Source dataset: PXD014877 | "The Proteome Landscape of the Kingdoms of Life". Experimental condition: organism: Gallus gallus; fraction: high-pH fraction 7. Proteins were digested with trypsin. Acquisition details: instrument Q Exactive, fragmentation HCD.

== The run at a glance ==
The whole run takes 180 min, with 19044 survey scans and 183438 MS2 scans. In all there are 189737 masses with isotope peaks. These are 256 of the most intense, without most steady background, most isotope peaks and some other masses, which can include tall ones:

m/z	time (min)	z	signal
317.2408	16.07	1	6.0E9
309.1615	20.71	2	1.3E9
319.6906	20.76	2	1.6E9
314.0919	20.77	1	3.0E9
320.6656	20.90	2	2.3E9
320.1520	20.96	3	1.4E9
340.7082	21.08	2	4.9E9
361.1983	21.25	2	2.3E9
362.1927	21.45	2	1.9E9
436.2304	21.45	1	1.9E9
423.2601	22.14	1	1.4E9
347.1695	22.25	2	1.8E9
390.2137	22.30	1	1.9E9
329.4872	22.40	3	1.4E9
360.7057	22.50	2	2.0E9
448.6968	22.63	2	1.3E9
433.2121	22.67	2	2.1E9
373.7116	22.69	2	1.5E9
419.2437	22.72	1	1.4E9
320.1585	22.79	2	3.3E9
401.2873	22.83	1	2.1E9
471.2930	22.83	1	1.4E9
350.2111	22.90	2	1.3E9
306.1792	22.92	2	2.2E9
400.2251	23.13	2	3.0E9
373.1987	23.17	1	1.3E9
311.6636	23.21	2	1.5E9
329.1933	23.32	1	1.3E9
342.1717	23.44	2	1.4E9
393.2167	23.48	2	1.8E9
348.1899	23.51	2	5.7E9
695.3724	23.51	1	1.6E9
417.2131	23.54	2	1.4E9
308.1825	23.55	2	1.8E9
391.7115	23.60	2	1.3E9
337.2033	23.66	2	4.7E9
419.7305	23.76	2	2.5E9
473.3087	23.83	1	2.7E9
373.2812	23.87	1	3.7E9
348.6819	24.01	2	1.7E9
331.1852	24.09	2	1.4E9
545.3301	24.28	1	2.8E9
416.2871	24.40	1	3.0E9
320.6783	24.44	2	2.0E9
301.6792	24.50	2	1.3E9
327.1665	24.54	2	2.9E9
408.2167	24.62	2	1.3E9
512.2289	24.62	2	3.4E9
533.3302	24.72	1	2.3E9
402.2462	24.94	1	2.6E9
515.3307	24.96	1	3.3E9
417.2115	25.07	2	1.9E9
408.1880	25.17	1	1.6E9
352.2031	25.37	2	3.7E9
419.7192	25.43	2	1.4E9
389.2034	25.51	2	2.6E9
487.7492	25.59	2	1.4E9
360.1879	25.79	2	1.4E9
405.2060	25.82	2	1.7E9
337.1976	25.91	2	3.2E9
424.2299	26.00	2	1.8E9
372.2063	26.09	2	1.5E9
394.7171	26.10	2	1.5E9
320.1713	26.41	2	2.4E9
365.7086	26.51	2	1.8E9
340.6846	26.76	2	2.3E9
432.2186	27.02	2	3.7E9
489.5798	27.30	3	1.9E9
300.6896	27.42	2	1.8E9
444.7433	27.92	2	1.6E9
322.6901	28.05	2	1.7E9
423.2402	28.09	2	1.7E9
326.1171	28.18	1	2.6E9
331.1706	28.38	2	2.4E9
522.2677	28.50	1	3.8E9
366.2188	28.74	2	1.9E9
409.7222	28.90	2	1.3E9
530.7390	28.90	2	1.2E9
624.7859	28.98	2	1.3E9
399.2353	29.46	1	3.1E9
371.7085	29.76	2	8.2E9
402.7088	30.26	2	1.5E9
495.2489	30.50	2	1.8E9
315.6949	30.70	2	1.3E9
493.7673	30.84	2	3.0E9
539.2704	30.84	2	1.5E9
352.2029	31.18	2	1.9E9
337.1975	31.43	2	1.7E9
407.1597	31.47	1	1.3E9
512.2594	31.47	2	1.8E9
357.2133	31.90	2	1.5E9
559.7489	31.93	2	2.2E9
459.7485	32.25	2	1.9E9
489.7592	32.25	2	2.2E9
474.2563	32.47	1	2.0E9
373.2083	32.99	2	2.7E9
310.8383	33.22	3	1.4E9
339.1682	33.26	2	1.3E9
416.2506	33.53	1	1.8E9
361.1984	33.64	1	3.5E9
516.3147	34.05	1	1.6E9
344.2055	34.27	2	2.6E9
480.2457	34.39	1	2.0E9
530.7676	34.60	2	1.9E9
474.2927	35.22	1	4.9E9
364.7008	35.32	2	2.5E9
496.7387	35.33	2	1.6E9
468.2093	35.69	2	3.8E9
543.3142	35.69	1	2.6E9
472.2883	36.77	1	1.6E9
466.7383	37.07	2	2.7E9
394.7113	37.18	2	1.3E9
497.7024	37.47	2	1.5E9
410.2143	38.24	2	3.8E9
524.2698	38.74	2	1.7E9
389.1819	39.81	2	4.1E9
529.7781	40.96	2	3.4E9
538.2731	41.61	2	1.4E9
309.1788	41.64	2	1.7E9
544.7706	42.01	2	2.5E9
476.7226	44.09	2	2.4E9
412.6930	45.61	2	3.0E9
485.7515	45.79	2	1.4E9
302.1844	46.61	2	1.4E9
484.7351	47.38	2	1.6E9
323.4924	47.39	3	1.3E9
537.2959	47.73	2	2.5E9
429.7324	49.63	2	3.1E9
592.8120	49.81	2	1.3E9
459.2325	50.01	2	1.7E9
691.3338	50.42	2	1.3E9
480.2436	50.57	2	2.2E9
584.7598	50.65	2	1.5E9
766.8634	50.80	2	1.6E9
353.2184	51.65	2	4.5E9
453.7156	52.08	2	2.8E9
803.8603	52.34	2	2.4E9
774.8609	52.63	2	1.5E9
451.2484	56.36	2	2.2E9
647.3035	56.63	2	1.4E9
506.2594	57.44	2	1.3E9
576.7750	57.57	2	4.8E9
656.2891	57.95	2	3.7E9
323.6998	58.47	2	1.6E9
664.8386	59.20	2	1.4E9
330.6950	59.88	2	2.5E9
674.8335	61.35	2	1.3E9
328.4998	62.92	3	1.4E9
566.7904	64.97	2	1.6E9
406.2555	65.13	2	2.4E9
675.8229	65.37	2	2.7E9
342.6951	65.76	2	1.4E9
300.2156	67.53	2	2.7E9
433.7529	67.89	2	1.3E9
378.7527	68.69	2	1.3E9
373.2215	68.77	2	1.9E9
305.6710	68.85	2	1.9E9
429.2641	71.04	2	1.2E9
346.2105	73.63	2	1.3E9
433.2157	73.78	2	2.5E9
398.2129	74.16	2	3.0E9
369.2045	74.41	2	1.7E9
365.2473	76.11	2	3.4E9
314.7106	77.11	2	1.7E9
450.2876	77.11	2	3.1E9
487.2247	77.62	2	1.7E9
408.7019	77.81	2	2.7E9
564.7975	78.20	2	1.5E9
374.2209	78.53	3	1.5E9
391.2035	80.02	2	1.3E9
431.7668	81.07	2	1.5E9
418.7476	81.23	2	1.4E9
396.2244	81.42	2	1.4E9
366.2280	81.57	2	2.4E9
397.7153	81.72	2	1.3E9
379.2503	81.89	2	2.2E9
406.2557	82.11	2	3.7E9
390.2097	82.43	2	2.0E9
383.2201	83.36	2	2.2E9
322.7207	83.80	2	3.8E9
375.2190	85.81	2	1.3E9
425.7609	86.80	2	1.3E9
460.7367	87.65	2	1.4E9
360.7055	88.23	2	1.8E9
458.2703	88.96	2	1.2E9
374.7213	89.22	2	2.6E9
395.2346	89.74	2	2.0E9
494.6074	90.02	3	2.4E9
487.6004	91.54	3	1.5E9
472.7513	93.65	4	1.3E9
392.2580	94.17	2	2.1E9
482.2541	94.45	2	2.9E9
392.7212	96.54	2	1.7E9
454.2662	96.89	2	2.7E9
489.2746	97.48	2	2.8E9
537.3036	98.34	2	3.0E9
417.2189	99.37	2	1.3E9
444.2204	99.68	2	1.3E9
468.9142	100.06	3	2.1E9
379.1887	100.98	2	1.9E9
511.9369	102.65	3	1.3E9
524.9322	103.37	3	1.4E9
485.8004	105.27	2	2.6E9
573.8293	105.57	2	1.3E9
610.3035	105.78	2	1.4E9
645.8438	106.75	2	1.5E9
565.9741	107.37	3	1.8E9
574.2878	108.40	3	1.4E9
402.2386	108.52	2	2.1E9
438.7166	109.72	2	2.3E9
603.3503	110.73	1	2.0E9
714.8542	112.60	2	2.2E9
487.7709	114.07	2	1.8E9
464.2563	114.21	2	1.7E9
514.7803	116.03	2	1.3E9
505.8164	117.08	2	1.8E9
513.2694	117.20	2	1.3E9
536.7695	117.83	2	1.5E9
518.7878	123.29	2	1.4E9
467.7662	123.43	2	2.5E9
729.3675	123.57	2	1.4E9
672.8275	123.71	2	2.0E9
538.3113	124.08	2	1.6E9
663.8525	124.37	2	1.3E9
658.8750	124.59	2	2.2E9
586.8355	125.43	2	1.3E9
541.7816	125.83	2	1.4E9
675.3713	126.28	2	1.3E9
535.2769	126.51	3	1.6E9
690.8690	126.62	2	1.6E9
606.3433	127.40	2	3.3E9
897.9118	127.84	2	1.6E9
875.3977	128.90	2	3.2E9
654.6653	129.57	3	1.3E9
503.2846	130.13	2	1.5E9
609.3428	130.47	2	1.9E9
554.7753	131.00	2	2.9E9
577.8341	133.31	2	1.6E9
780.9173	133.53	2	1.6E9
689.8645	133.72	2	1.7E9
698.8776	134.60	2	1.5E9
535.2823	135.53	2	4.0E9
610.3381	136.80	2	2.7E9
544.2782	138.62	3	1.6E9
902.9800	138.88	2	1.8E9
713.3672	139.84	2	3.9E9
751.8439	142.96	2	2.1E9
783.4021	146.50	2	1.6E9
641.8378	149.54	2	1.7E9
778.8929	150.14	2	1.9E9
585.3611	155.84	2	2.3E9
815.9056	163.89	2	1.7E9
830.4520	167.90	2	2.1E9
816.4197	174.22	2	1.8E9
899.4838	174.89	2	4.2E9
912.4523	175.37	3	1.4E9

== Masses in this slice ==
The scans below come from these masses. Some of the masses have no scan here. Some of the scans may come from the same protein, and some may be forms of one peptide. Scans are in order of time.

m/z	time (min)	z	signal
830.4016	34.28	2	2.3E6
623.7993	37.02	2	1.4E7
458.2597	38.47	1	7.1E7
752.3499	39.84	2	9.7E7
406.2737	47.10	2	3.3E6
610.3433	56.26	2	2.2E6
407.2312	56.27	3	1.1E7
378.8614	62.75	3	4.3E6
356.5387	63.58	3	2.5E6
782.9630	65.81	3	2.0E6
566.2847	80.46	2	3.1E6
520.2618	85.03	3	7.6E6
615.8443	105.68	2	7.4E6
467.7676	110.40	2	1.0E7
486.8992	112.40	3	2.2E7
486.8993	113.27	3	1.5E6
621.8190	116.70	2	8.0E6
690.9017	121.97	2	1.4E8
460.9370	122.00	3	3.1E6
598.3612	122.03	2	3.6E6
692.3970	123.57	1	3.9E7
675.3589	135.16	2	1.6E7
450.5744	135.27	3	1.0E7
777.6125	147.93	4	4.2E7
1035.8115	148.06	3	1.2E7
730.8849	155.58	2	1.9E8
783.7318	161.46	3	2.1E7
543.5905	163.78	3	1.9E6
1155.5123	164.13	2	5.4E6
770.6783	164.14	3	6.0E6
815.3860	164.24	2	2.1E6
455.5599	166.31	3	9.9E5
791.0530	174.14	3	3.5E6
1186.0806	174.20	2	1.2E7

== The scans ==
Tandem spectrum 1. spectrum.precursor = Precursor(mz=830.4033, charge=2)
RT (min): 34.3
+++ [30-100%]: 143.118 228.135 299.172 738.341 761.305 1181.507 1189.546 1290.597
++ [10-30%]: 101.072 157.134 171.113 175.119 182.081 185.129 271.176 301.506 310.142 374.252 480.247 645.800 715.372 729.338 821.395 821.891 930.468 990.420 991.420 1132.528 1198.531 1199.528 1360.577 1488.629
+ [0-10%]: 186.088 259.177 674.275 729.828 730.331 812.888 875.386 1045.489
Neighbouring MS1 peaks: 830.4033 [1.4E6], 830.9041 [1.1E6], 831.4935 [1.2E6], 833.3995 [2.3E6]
Suggested sequence: ALGQTGSDTGGPEDAKR
Reliability: 0.99
Interpreted peaks: immonium Q (101.072); a2 (157.134); y1 (175.119); b2 (185.129); int. LGQ (299.172); y3 (374.252); y13²⁺ (645.800); y6 (715.372); y15-H2O²⁺ (729.338); y15-NH3²⁺ (729.828); b8 (730.331); y15²⁺ (738.341); precursor-H2O²⁺ (821.395); precursor-NH3²⁺ (821.891); y9 (930.468); y10 (1045.489); y11 (1132.528); y12 (1189.546); y13 (1290.597)

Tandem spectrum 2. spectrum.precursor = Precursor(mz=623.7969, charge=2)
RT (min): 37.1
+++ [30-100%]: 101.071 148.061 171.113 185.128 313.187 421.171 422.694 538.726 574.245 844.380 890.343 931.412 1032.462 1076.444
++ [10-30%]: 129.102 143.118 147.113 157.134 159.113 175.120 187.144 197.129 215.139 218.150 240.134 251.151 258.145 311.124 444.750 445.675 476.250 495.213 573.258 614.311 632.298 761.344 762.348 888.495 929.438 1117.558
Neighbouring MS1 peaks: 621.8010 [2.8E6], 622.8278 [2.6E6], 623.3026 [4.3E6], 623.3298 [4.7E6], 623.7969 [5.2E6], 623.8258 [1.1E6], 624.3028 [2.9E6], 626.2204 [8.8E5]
Suggested sequence: LTTSPDQEAER
Reliability: 0.99
Interpreted peaks: immonium Q (101.071); y1 (175.120); a2 (187.144); b2-H2O (197.129); b2 (215.139); y7²⁺ (422.694); y5 (632.298); y7 (844.380); y8 (931.412); y9 (1032.462)

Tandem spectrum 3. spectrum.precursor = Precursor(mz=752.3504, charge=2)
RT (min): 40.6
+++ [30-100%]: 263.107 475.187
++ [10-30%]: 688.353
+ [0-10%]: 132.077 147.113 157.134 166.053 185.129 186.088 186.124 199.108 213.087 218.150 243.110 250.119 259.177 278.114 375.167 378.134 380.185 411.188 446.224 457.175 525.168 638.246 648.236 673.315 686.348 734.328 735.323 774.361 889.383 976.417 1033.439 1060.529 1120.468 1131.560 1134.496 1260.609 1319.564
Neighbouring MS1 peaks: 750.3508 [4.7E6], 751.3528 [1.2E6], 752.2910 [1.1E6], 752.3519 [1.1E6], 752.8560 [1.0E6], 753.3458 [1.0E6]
Against scan 1, the neutral mass is about 156.11 Da lighter. Shared peaks include scan 1's b2. Shifted by that mass: that scan's y3 to 218.150 (y2 here), y9 to 774.361 (y8 here), y10 to 889.383 (y9 here), y11 to 976.417 (y10 here), y12 to 1033.439 (y11 here).
Suggested sequence: ALGQTGSDTGGPEDAK
Reliability: 0.90
Interpreted peaks: y1 (147.113); a2 (157.134); b2 (185.129); y2 (218.150); y7 (673.315); y8 (774.361); y9 (889.383); y10 (976.417); y11 (1033.439); y12 (1134.496); y14 (1319.564)

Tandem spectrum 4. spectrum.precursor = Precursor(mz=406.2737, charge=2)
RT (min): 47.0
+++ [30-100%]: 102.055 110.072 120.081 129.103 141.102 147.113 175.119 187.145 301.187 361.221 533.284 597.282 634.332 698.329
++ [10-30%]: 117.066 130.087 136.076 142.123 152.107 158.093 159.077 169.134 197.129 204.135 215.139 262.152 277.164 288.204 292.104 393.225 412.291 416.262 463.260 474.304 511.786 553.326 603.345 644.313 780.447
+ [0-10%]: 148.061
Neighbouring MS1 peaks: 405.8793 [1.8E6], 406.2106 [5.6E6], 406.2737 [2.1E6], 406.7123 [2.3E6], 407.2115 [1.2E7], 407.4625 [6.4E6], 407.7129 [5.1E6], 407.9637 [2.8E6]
Suggested sequence: unknown

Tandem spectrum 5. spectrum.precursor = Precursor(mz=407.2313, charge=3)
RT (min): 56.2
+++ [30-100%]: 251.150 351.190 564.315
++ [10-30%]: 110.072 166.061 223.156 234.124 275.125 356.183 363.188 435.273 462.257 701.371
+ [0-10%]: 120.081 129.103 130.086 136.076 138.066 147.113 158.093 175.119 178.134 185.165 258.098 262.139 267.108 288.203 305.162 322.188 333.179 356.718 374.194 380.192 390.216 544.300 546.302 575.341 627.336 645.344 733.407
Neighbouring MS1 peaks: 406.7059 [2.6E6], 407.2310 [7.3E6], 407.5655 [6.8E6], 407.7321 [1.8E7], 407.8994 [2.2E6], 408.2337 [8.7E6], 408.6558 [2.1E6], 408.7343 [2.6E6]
Suggested sequence: HHVLGTIVTDK
Reliability: 0.99
Interpreted peaks: immonium H (110.072); y1-H2O (129.103); y1-NH3 (130.086); b2²⁺ (138.066); y1 (147.113); y2 (262.139); b2 (275.125); b3-H2O (356.183); y3 (363.188); b3 (374.194); y4 (462.257); b5 (544.300); y5 (575.341); b6-H2O (627.336); b6 (645.344); y7 (733.407)

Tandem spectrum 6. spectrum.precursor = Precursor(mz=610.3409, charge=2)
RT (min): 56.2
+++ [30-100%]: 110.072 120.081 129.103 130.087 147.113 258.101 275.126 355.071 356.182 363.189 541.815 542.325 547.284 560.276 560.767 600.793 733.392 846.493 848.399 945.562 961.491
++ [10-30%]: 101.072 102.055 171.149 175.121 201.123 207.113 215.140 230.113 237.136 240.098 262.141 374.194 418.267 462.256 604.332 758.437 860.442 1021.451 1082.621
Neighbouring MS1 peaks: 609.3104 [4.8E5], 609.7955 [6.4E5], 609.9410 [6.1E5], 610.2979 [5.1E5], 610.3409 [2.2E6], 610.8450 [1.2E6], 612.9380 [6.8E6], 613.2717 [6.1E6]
Same neutral mass as scan 5, at another charge and at about the same time. Shared peaks include that scan's b2, b3, y1, y2, y3 and y4.
Suggested sequence: HHVLGTIVTDK
Reliability: 0.99
Interpreted peaks: immonium H (110.072); y1-H2O (129.103); y1-NH3 (130.087); y1 (147.113); int. VT (201.123); int. TI (215.140); int. HV (237.136); y2 (262.141); b2 (275.126); b3-H2O (356.182); y3 (363.189); b3 (374.194); y4 (462.256); y10²⁺ (541.815); b7 (758.437); y8 (846.493); y9 (945.562); y10 (1082.621)

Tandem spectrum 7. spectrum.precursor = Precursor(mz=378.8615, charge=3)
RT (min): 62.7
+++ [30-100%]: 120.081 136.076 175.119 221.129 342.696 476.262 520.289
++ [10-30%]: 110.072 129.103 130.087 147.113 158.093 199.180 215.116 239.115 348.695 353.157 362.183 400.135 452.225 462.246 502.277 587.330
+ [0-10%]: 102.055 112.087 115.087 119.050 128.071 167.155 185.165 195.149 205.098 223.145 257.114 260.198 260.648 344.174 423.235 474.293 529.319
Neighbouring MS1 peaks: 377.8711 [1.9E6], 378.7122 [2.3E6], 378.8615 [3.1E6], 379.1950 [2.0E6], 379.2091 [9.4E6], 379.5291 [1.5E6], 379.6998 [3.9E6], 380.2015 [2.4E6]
Suggested sequence: THNVYPTFR
Reliability: 0.99
Interpreted peaks: immonium H (110.072); immonium R-NH3 (112.087); immonium F (120.081); immonium Y (136.076); y1-NH3 (158.093); y1 (175.119); b2 (239.115); y4²⁺ (260.648); b3 (353.157); y3 (423.235); b4 (452.225); y4-H2O (502.277); y4 (520.289)

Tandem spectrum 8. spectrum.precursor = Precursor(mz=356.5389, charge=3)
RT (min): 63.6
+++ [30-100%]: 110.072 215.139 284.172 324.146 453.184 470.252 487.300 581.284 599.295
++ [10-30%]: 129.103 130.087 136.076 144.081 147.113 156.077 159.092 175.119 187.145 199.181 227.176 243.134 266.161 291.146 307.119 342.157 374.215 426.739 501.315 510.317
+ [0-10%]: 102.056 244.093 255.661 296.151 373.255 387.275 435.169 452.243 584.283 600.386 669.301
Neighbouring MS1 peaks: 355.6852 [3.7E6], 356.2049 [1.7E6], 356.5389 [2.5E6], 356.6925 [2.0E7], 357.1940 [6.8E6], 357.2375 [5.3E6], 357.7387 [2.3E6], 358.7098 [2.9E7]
Suggested sequence: TLAGDVHVVR at M+1
Reliability: 0.55
Interpreted peaks: immonium H (110.072); y1 (175.119); a2 (187.145); b2 (215.139); int. AGD (244.093); y4²⁺ (255.661); y3 (373.255); y8²⁺ (426.739); y4 (510.317)

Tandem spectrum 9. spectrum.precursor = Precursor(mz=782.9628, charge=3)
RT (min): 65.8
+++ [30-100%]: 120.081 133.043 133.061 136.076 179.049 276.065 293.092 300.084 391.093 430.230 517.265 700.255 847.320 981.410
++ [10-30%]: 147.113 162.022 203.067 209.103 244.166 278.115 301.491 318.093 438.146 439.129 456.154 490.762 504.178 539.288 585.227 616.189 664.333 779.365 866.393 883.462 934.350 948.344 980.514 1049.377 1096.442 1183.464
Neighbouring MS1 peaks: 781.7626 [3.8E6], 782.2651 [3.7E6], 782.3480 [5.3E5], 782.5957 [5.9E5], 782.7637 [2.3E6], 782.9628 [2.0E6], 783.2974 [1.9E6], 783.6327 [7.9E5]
Suggested sequence: HASSSDDFSDDSDDSDFSPGEK
Reliability: 0.99
Interpreted peaks: immonium F (120.081); y1 (147.113); b2 (209.103); int. SDD-H2O (300.084); int. SDD (318.093); y4 (430.230); y5 (517.265); b6 (585.227); y6 (664.333); b7 (700.255); y7 (779.365); b8 (847.320); y8 (866.393); b9 (934.350); y9 (981.410); b10 (1049.377); y10 (1096.442); y11 (1183.464)

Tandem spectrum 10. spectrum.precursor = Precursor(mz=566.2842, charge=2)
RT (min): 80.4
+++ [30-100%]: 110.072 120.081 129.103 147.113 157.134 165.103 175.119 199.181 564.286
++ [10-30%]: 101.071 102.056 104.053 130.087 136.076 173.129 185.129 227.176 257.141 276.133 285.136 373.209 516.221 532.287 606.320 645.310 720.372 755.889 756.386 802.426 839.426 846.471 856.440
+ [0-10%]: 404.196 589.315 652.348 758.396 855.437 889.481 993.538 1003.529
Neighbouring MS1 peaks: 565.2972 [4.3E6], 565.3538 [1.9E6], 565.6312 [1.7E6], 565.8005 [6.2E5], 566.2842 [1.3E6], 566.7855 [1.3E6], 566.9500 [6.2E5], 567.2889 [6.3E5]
Suggested sequence: no reliable match

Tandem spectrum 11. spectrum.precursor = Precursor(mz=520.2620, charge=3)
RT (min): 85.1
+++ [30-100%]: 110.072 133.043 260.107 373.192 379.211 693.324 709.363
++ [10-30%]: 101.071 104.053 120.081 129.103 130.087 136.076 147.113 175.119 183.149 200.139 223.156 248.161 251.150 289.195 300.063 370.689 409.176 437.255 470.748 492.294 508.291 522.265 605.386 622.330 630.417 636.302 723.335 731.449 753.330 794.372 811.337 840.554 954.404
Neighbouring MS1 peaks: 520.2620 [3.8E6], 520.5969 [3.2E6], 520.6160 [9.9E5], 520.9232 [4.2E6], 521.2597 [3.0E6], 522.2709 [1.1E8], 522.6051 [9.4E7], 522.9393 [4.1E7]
Suggested sequence: IQHILC(cam)TGN(deam)LC(cam)TK
Reliability: 0.80
Interpreted peaks: immonium Q (101.071); immonium H (110.072); y1-H2O (129.103); y1-NH3 (130.087); immonium C(cam) (133.043); y1 (147.113); y2 (248.161); b3 (379.211); b4 (492.294); y5 (636.302); y6 (693.324); y7 (794.372); y8 (954.404)

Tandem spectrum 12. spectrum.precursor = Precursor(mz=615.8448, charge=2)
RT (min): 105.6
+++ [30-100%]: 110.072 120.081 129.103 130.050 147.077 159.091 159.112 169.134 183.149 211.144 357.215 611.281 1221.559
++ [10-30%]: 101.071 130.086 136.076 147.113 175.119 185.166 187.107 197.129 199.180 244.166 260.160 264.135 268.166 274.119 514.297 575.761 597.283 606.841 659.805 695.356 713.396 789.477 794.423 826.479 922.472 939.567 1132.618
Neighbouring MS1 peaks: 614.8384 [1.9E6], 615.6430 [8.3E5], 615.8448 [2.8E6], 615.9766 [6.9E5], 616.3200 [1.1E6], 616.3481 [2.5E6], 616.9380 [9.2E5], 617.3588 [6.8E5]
Suggested sequence: QYLLQLNNPK
Reliability: 0.90
Interpreted peaks: a1 (101.071); y1-H2O (129.103); y1-NH3 (130.086); immonium Y (136.076); y1 (147.113); y2 (244.166); a2 (264.135); b2-H2O (274.119); precursor-H2O²⁺ (606.841); y6 (713.396); y7 (826.479); y8 (939.567)

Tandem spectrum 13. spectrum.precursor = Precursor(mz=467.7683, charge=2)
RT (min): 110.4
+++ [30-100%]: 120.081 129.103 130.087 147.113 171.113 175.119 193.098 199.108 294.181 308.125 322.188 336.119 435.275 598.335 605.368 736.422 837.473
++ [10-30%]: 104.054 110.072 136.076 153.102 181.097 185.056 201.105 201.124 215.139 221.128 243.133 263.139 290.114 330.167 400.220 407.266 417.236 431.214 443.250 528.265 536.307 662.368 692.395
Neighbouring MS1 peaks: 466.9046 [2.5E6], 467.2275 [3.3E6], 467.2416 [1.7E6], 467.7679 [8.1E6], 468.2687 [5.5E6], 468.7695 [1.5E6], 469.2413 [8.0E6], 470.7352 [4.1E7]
Suggested sequence: PTSLELFK
Reliability: 0.90
Interpreted peaks: immonium F (120.081); y1-H2O (129.103); y1-NH3 (130.087); y1 (147.113); a2 (171.113); b2-H2O (181.097); b2 (199.108); int. SL (201.124); int. LE-CO (215.139); int. LE (243.133); y2 (294.181); int. SLE (330.167); y3 (407.266); int. TSLE (431.214); int. SLEL (443.250); b5 (528.265); y4 (536.307); y6 (736.422); y7 (837.473)

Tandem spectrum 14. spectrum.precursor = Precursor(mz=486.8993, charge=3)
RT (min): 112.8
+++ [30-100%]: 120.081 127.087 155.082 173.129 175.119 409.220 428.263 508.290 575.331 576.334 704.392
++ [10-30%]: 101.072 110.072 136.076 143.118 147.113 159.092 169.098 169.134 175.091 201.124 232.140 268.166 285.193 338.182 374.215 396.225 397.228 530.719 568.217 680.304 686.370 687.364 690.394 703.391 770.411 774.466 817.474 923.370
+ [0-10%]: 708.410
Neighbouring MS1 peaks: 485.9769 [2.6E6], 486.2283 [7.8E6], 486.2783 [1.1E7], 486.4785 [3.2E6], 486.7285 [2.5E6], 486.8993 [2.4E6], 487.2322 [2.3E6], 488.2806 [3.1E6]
Suggested sequence: VSIVHEDWC(cam)WK
Reliability: 0.90
Interpreted peaks: immonium H (110.072); y1 (147.113); immonium W (159.092); b2-H2O (169.098); y7²⁺ (530.719); y10²⁺ (680.304); y6 (923.370)

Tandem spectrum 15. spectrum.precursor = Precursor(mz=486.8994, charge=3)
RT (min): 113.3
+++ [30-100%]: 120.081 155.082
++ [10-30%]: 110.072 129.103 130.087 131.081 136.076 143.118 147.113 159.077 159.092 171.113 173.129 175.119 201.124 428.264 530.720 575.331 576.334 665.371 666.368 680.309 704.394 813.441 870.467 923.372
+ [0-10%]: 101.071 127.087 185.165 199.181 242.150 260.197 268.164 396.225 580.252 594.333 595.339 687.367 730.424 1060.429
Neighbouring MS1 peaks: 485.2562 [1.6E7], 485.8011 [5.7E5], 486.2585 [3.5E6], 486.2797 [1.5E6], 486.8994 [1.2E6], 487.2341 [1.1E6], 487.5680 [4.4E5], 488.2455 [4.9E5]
The same precursor as scan 14. The peaks in common include that scan's y1, y6, y7²⁺ and y10²⁺.
Suggested sequence: VSIVHEDWC(cam)WK
Reliability: 0.99
Interpreted peaks: immonium H (110.072); y1-H2O (129.103); y1-NH3 (130.087); y1 (147.113); immonium W (159.092); y7²⁺ (530.720); y8²⁺ (580.252); b6 (665.371); y10²⁺ (680.309); y6 (923.372); y7 (1060.429)

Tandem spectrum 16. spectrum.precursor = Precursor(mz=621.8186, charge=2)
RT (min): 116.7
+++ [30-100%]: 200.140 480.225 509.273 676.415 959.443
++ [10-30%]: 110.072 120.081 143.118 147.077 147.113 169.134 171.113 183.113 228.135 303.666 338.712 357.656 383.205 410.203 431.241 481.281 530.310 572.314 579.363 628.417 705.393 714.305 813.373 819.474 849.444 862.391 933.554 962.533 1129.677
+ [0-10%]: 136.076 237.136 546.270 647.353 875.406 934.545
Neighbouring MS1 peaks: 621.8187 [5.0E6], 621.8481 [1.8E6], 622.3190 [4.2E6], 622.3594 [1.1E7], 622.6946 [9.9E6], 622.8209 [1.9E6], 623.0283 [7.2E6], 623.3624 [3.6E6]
Suggested sequence: GLLPGC(cam)VYHVQ
Reliability: 0.99
Interpreted peaks: immonium H (110.072); immonium Y (136.076); a2 (143.118); y1 (147.077); b2 (171.113); y2-H2O (228.135); y3 (383.205); y8²⁺ (480.225); y4 (546.270); int. PGC(cam)VYH (714.305); y7 (862.391); y8 (959.443)

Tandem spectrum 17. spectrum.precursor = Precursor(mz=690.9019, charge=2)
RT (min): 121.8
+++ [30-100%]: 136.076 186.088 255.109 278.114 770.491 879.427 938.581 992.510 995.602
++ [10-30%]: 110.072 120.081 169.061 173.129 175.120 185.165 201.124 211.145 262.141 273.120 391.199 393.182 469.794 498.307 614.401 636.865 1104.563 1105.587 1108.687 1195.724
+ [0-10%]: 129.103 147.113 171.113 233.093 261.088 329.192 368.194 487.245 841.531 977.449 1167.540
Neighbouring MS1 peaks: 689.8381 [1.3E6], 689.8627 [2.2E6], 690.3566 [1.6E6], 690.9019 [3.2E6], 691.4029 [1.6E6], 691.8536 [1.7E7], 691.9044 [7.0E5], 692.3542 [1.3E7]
Suggested sequence: GQSLGPAGVQVVLR
Reliability: 0.99
Interpreted peaks: b2-NH3 (169.061); int. LG (171.113); int. SL-CO (173.129); y1 (175.120); b2 (186.088); int. SL (201.124); b3-H2O (255.109); b3 (273.120); b4-H2O (368.194); y9²⁺ (469.794); y10²⁺ (498.307); y5 (614.401); y7 (770.491); y8 (841.531); y9 (938.581); y10 (995.602); y11 (1108.687); y12 (1195.724)
Probable co-eluting peptide: YNILGTNTIMDK (2+, m/z 691.85): y1 (147.113); y2 (262.141); b2 (278.114); b3 (391.199); y3 (393.182); y8 (879.427); y9 (992.510)

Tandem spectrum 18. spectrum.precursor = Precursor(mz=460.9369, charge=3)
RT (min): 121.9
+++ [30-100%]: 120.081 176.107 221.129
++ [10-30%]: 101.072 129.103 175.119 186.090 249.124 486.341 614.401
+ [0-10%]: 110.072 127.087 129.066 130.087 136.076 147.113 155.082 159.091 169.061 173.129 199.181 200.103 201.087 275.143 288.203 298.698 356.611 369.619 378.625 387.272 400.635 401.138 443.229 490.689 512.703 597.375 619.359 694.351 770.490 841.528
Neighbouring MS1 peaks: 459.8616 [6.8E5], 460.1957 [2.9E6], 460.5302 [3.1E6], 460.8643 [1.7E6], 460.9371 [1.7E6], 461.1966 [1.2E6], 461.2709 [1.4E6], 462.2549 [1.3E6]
The same neutral mass as scan 17, in a different charge state and at about the same time. The peaks in common include scan 17's b2, y1, y5, y7 and y8.
Suggested sequence: GQSLGPAGVQVVLR
Reliability: 0.99
Interpreted peaks: immonium Q (101.072); b2-NH3 (169.061); y1 (175.119); b2 (186.090); y2 (288.203); y3 (387.272); b5 (443.229); y4 (486.341); y5-NH3 (597.375); y5 (614.401); y7 (770.490); y8 (841.528)

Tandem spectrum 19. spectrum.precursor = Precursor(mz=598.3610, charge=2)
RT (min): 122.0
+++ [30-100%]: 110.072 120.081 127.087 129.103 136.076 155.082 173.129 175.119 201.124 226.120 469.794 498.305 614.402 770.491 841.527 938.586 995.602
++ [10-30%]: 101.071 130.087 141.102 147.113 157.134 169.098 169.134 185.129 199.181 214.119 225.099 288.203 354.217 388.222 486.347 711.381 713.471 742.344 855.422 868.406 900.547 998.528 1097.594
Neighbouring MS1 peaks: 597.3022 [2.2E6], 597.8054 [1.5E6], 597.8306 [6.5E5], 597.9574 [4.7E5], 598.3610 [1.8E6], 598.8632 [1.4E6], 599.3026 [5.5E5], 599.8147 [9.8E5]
Compared with scan 18, the neutral mass is about 185.08 Da lighter. Shared peaks include that scan's y1, y2, y5, y7 and y8.
Suggested sequence: SLGPAGVQVVLR
Reliability: 0.99
Interpreted peaks: immonium Q (101.071); int. GP-CO (127.087); int. PA-CO (141.102); int. GP (155.082); int. PA (169.098); a2 (173.129); y1 (175.119); b2 (201.124); int. GPA (226.120); y2 (288.203); y9²⁺ (469.794); y10²⁺ (498.305); y5 (614.402); y6 (713.471); y7 (770.491); y8 (841.527); y9 (938.586); y10 (995.602)

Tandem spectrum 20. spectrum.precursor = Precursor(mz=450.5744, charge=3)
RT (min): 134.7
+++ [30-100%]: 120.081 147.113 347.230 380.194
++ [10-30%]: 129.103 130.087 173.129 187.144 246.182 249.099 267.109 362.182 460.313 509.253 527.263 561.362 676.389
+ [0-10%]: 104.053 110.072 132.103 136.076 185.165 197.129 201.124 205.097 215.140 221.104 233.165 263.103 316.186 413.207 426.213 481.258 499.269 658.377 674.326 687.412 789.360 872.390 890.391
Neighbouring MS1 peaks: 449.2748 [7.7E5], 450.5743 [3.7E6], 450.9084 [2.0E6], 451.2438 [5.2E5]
Suggested sequence: EHLFFDTITVK
Reliability: 0.99
Interpreted peaks: immonium H (110.072); immonium F (120.081); y1-H2O (129.103); y1-NH3 (130.087); y1 (147.113); int. TV-CO (173.129); int. TI-CO (187.144); int. TI-H2O (197.129); int. TV (201.124); int. TI (215.140); y2 (246.182); b2-H2O (249.099); int. FD (263.103); b2 (267.109); int. TIT (316.186); y3 (347.230); b3-H2O (362.182); b3 (380.194); y4 (460.313); a4 (499.269); b4-H2O (509.253); b4 (527.263); y5 (561.362); y6-H2O (658.377); b5 (674.326); y6 (676.389); b6 (789.360); b7-H2O (872.390)

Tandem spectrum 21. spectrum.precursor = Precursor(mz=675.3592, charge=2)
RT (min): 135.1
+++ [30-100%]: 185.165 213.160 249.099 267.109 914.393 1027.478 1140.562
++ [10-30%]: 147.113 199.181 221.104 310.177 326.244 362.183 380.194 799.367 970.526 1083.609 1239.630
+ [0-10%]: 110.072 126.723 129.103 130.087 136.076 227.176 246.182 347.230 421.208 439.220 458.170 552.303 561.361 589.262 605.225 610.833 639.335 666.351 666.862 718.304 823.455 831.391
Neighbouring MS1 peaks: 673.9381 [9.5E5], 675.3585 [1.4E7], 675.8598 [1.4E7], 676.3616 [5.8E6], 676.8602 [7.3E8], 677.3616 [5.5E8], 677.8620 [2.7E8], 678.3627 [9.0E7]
Same neutral mass as scan 20, at another charge and at about the same time. The peaks in common include scan 20's b2, b3, y1, y2, y3 and y5.
Suggested sequence: EHLFFDTITVK
Reliability: 0.99
Interpreted peaks: immonium H (110.072); y1-H2O (129.103); y1-NH3 (130.087); y1 (147.113); y2 (246.182); b2-H2O (249.099); b2 (267.109); y3 (347.230); b3-H2O (362.183); b3 (380.194); y5 (561.361); y10²⁺ (610.833); precursor-H2O²⁺ (666.351); y7 (823.455); y8 (970.526); y9 (1083.609)

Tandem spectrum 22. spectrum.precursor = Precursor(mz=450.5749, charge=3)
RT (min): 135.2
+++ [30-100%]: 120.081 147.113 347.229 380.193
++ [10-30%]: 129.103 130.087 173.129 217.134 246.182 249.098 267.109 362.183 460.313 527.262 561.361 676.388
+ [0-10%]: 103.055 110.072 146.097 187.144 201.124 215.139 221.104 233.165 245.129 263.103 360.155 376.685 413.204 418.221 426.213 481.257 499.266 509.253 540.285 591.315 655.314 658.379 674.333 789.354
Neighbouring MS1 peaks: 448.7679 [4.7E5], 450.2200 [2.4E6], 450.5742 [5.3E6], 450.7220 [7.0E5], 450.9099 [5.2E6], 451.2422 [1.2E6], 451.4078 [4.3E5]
The same neutral mass as scan 21, in a different charge state and at about the same time. Recurring here: that scan's b2, b3, y1, y2, y3 and y5.
Suggested sequence: EHLFFDTITVK
Reliability: 0.99
Interpreted peaks: immonium H (110.072); immonium F (120.081); y1-H2O (129.103); y1-NH3 (130.087); y1 (147.113); int. TV-CO (173.129); int. TI-CO (187.144); int. TV (201.124); int. TI (215.139); y2 (246.182); b2-H2O (249.098); int. FD (263.103); b2 (267.109); y3 (347.229); b3-H2O (362.183); b3 (380.193); y4 (460.313); a4 (499.266); b4-H2O (509.253); b4 (527.262); y5 (561.361); y6-H2O (658.379); b5 (674.333); y6 (676.388); b6 (789.354)

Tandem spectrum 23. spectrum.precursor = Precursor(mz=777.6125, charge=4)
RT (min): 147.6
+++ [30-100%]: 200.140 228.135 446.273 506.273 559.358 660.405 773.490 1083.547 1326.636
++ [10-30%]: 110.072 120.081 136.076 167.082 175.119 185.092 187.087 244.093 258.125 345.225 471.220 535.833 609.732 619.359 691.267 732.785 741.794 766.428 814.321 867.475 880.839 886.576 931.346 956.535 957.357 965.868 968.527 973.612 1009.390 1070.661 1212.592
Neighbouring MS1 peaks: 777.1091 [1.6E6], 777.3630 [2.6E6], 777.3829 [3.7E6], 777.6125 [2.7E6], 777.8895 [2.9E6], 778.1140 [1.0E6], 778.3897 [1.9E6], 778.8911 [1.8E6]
Suggested sequence: SC(cam)HQFEHEYYTYDTSSPSILTLTAVR at M+2
Reliability: 0.99
Interpreted peaks: immonium H (110.072); immonium F (120.081); immonium Y (136.076); int. SP-H2O (167.082); y1 (175.119); int. SP (185.092); y3 (345.225); y4 (446.273); y10²⁺ (535.833); y5 (559.358); b9²⁺ (609.732); y6 (660.405); b10²⁺ (691.267); b11-H2O²⁺ (732.785); b11²⁺ (741.794); y7 (773.490); b12-H2O²⁺ (814.321); b13²⁺ (880.839); y8 (886.576); b15-H2O²⁺ (965.868); y9 (973.612); b16-H2O²⁺ (1009.390); y10 (1070.661)

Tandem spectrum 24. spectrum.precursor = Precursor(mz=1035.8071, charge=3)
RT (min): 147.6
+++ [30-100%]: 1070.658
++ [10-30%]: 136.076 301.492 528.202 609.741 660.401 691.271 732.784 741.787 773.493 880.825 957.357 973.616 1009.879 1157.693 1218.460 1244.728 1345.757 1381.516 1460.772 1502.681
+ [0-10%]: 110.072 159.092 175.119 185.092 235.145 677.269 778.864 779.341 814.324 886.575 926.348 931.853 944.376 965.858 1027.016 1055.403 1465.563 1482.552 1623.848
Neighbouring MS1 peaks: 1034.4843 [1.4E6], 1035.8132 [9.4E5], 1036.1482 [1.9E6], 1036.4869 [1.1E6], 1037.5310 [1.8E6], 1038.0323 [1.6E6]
Suggested sequence: SC(cam)HQFEHEYYTYDTSSPSILTLTAVR
Reliability: 0.90
Interpreted peaks: immonium H (110.072); immonium Y (136.076); y1 (175.119); int. SP (185.092); b8²⁺ (528.202); b9²⁺ (609.741); y6 (660.401); b10²⁺ (691.271); b11-H2O²⁺ (732.784); b11²⁺ (741.787); y7 (773.493); b12-H2O²⁺ (814.324); b13²⁺ (880.825); y8 (886.575); b7 (926.348); b15-H2O²⁺ (965.858); y9 (973.616); b16-NH3²⁺ (1009.879); b8 (1055.403); y10 (1070.658); y11 (1157.693); b9 (1218.460); y12 (1244.728); y13 (1345.757); b10 (1381.516); y14 (1460.772); b11-NH3 (1465.563); b11 (1482.552); y15 (1623.848)

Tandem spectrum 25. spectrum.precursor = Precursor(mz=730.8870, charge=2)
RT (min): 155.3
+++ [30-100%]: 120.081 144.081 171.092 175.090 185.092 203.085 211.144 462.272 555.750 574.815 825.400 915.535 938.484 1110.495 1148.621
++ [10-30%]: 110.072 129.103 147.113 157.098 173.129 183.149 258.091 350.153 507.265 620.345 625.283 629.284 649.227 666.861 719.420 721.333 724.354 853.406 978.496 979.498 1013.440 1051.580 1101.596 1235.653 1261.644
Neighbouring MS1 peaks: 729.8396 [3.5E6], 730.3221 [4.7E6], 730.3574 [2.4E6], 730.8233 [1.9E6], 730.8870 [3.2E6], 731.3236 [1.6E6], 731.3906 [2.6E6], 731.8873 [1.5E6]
Suggested sequence: GAPSPLITVFTDDK
Reliability: 0.99
Interpreted peaks: immonium F (120.081); y1-H2O (129.103); y1 (147.113); y10²⁺ (574.815); y5 (625.283); y12²⁺ (666.861); y6 (724.354); y7 (825.400); y8 (938.484); y10 (1148.621); y11 (1235.653)
Probable co-eluting peptide: MAFPC(cam)FDEPAFK (2+, m/z 730.32): b2 (203.085); b3 (350.153); y4 (462.272); y7 (853.406); y8 (1013.440); y9 (1110.495)

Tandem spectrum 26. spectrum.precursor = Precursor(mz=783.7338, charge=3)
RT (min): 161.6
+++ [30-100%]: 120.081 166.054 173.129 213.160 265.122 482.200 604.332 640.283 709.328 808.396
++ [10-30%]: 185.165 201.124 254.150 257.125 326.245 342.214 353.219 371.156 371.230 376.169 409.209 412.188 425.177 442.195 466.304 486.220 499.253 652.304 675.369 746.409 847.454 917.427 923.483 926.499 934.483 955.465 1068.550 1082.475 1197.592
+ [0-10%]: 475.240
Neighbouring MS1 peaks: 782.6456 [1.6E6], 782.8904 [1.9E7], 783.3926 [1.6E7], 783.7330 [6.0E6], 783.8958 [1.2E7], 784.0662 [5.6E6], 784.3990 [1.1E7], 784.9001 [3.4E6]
Suggested sequence: no confident match

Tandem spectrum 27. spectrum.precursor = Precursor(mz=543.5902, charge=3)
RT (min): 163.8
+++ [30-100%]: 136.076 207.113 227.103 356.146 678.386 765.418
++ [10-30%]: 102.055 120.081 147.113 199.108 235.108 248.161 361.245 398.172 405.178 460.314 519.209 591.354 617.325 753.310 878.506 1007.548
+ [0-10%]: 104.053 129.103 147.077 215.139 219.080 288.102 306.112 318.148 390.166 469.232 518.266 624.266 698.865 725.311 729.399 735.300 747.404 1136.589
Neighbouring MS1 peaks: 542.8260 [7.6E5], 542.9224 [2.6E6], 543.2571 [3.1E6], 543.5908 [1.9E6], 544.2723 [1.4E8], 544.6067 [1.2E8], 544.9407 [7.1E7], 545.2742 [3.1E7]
Suggested sequence: C(cam)FSPEEISSMVLTK at M+1
Reliability: 0.90
Interpreted peaks: immonium E (102.055); immonium M (104.053); immonium F (120.081); y1-H2O (129.103); y1 (147.113); int. PE-CO (199.108); int. FS-CO (207.113); int. LT (215.139); int. SM (219.080); int. PE (227.103); int. FS (235.108); y2 (248.161); int. SSM-H2O (288.102); int. SSM (306.112); int. SMV (318.148); int. PEE (356.146); y3 (361.245); int. SSMV (405.178); y4 (460.314); int. PEEI (469.232); y5 (591.354); y11²⁺ (617.325); y6 (678.386); y7-H2O (747.404); y7 (765.418); y8 (878.506); y9 (1007.548); y10 (1136.589)

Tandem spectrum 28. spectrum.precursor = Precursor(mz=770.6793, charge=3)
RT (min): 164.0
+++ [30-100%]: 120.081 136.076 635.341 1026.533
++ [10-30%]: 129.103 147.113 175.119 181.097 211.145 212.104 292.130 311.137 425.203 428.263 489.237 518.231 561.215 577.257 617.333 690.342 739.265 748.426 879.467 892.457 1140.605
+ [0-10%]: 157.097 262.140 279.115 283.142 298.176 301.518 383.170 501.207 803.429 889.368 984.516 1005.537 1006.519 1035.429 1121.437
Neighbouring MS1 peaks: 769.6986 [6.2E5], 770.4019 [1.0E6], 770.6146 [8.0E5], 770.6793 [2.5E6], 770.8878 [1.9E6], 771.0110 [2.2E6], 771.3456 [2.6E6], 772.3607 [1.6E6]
Suggested sequence: YQTDC(cam)APNNGYFMIPLYDK
Reliability: 0.99
Interpreted peaks: immonium F (120.081); y1-H2O (129.103); immonium Y (136.076); y1 (147.113); int. IP (211.145); int. PN (212.104); y2 (262.140); int. FM (279.115); int. APN (283.142); b2 (292.130); int. YF (311.137); int. PNNG (383.170); y3 (425.203); int. PLYD (489.237); y5-H2O (617.333); y5 (635.341); y6 (748.426); y7 (879.467); y8 (1026.533); b10 (1121.437)

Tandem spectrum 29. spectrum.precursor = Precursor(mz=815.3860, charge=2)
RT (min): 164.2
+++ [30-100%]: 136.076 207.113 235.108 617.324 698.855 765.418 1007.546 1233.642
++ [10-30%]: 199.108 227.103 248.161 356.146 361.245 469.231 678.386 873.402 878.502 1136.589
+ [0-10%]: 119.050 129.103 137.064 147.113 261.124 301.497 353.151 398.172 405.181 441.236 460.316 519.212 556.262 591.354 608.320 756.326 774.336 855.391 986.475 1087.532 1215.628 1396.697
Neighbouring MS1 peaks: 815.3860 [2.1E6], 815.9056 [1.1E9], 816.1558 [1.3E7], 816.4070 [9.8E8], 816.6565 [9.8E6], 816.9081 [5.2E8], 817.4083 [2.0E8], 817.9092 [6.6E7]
Suggested sequence: C(cam)FSPEEISSMVLTK at M+2
Reliability: 0.90
Interpreted peaks: y1-H2O (129.103); y1 (147.113); int. PE-CO (199.108); int. FS-CO (207.113); int. PE (227.103); int. FS (235.108); y2 (248.161); int. PEE (356.146); y3 (361.245); int. SSMV (405.181); y4 (460.316); int. PEEI (469.231); int. PEEIS (556.262); y5 (591.354); y11-H2O²⁺ (608.320); y11²⁺ (617.324); y6 (678.386); y7 (765.418); y8 (878.502); y9 (1007.546); y10 (1136.589); y11-H2O (1215.628); y11 (1233.642)

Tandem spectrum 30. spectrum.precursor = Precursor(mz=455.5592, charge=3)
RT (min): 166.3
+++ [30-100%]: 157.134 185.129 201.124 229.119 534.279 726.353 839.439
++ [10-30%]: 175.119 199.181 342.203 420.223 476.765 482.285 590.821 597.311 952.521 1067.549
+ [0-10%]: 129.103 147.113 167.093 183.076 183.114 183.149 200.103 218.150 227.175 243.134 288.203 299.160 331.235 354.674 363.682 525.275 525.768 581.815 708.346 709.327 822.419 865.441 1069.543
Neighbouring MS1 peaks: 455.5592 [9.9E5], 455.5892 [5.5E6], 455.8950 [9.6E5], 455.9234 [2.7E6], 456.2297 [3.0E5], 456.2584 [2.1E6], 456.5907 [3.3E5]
Suggested sequence: no peptide assigned

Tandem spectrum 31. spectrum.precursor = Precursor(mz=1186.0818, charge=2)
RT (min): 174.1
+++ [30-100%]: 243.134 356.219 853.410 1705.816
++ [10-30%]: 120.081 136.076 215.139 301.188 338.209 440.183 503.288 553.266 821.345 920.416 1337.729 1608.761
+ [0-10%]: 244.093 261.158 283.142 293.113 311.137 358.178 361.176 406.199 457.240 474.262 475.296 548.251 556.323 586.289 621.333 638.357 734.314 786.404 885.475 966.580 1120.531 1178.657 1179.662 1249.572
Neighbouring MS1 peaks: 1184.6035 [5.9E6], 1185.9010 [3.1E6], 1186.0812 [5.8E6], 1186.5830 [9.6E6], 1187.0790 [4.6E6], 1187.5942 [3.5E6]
Suggested sequence: ELLFYPPYVETVVSGESC(cam)PGK
Reliability: 0.99
Interpreted peaks: immonium F (120.081); immonium Y (136.076); a2 (215.139); b2 (243.134); int. LF (261.158); int. FY-CO (283.142); y3 (301.188); int. FY (311.137); b3-H2O (338.209); b3 (356.219); int. YPP (358.178); a4 (475.296); b4 (503.288); y5 (548.251); int. PPYVE (586.289); y7 (734.314); y8 (821.345); y16²⁺ (853.410); y9 (920.416); y11 (1120.531); y12 (1249.572); y15 (1608.761); y16 (1705.816)

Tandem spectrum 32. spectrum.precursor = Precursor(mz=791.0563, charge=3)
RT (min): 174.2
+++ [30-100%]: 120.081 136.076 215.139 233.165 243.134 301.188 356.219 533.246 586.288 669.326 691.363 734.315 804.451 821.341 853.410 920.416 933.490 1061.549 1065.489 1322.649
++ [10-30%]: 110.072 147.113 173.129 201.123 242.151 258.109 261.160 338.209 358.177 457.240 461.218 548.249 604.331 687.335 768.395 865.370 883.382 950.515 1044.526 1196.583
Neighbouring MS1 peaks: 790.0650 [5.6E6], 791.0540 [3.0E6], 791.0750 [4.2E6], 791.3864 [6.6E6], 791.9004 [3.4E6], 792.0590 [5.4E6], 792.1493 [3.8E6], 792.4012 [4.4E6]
Same neutral mass as scan 31, at another charge and at about the same time. Shared peaks include that scan's b2, b3, y3, y5, y7, y8, y9 and y16²⁺.
Suggested sequence: ELLFYPPYVETVVSGESC(cam)PGK
Reliability: 0.99
Interpreted peaks: immonium F (120.081); immonium Y (136.076); y1 (147.113); int. TV-CO (173.129); int. TV (201.123); a2 (215.139); int. LF-CO (233.165); b2 (243.134); int. LF (261.160); y3 (301.188); b3-H2O (338.209); b3 (356.219); int. YPP (358.177); y4 (461.218); y5 (548.249); int. PPYVE (586.288); int. PPYVET (687.335); y7 (734.315); y8 (821.341); y16²⁺ (853.410); y9 (920.416)
Probable co-eluting peptide: HIDDVDTSLSLLQEISSLQEK (3+, m/z 790.74): y5 (604.331); y6 (691.363); y7 (804.451); b8 (883.382); y8 (933.490); y9 (1061.549); b11 (1196.583)

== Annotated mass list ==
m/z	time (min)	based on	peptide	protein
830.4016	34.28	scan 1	ALGQTGSDTGGPEDAKR	PM5
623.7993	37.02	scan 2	LTTSPDQEAER	ELMO3
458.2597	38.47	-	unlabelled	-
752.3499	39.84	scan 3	ALGQTGSDTGGPEDAK	PM5
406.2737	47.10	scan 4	unlabelled	-
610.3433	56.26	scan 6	HHVLGTIVTDK	PM5
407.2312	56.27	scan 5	HHVLGTIVTDK	PM5
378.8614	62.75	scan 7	THNVYPTFR	NDUFB4
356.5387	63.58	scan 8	TLAGDVHVVR at M+1 (uncertain)	VPS29, if the peptide is right
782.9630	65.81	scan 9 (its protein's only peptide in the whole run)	HASSSDDFSDDSDDSDFSPGEK	ZC3H4 (rests on one peptide)
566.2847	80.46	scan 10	unlabelled	-
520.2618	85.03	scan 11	IQHILC(cam)TGN(deam)LC(cam)TK (uncertain)	VPS29, if the peptide is right
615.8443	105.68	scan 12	QYLLQLNNPK	NDUFB4
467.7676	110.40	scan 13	PTSLELFK	ELMO3
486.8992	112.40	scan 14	VSIVHEDWC(cam)WK	PM5
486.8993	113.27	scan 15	VSIVHEDWC(cam)WK	PM5
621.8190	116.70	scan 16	GLLPGC(cam)VYHVQ	PM5 (or a close relative)
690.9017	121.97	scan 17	GQSLGPAGVQVVLR	PM5
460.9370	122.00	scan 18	GQSLGPAGVQVVLR	PM5
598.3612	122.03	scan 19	SLGPAGVQVVLR	PM5
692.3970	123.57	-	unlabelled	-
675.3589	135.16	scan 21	EHLFFDTITVK	PM5
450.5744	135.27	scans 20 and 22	EHLFFDTITVK	PM5
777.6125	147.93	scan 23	SC(cam)HQFEHEYYTYDTSSPSILTLTAVR at M+2	PM5
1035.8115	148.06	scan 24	SC(cam)HQFEHEYYTYDTSSPSILTLTAVR	PM5
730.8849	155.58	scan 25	GAPSPLITVFTDDK	PM5
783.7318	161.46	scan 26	unlabelled	-
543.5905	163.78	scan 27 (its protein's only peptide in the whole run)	C(cam)FSPEEISSMVLTK at M+1	Hsp68 (rests on one peptide)
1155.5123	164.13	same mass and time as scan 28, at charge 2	YQTDC(cam)APNNGYFMIPLYDK	PM5 (or a close relative)
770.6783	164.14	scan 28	YQTDC(cam)APNNGYFMIPLYDK	PM5 (or a close relative)
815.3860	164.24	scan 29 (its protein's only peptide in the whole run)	C(cam)FSPEEISSMVLTK at M+2	Hsp68 (rests on one peptide)
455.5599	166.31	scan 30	unlabelled	-
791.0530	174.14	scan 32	ELLFYPPYVETVVSGESC(cam)PGK	PM5
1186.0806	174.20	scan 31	ELLFYPPYVETVVSGESC(cam)PGK	PM5

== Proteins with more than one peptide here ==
- Scans 1, 3, 5, 6, 14, 15, 16, 17, 18, 19, 20, 21, 22, 23, 24, 25, 28, 31 and 32: 12 peptides of Prealbumin-like fold domain-containing protein (PM5, A0A8V0ZFY8). These scans cover residues 55-73, 127-140, 370-380, 546-556, 629-665, 757-777, 808-821, 993-1003 and 1182-1198 of its 1208 residues. 2 of the peptides could also come from a close relative.
- Scans 2 and 13: 2 peptides of Engulfment and cell motility 3 (ELMO3, A0A8V0ZGG8). These scans cover residues 77-87 and 501-508 of its 736 residues.
- Scans 7 and 12: 2 peptides of NADH dehydrogenase [ubiquinone] 1 beta subcomplex subunit 4 (NDUFB4, A0A8V0ZW12). These scans cover residues 53-62 and 164-172 of its 219 residues.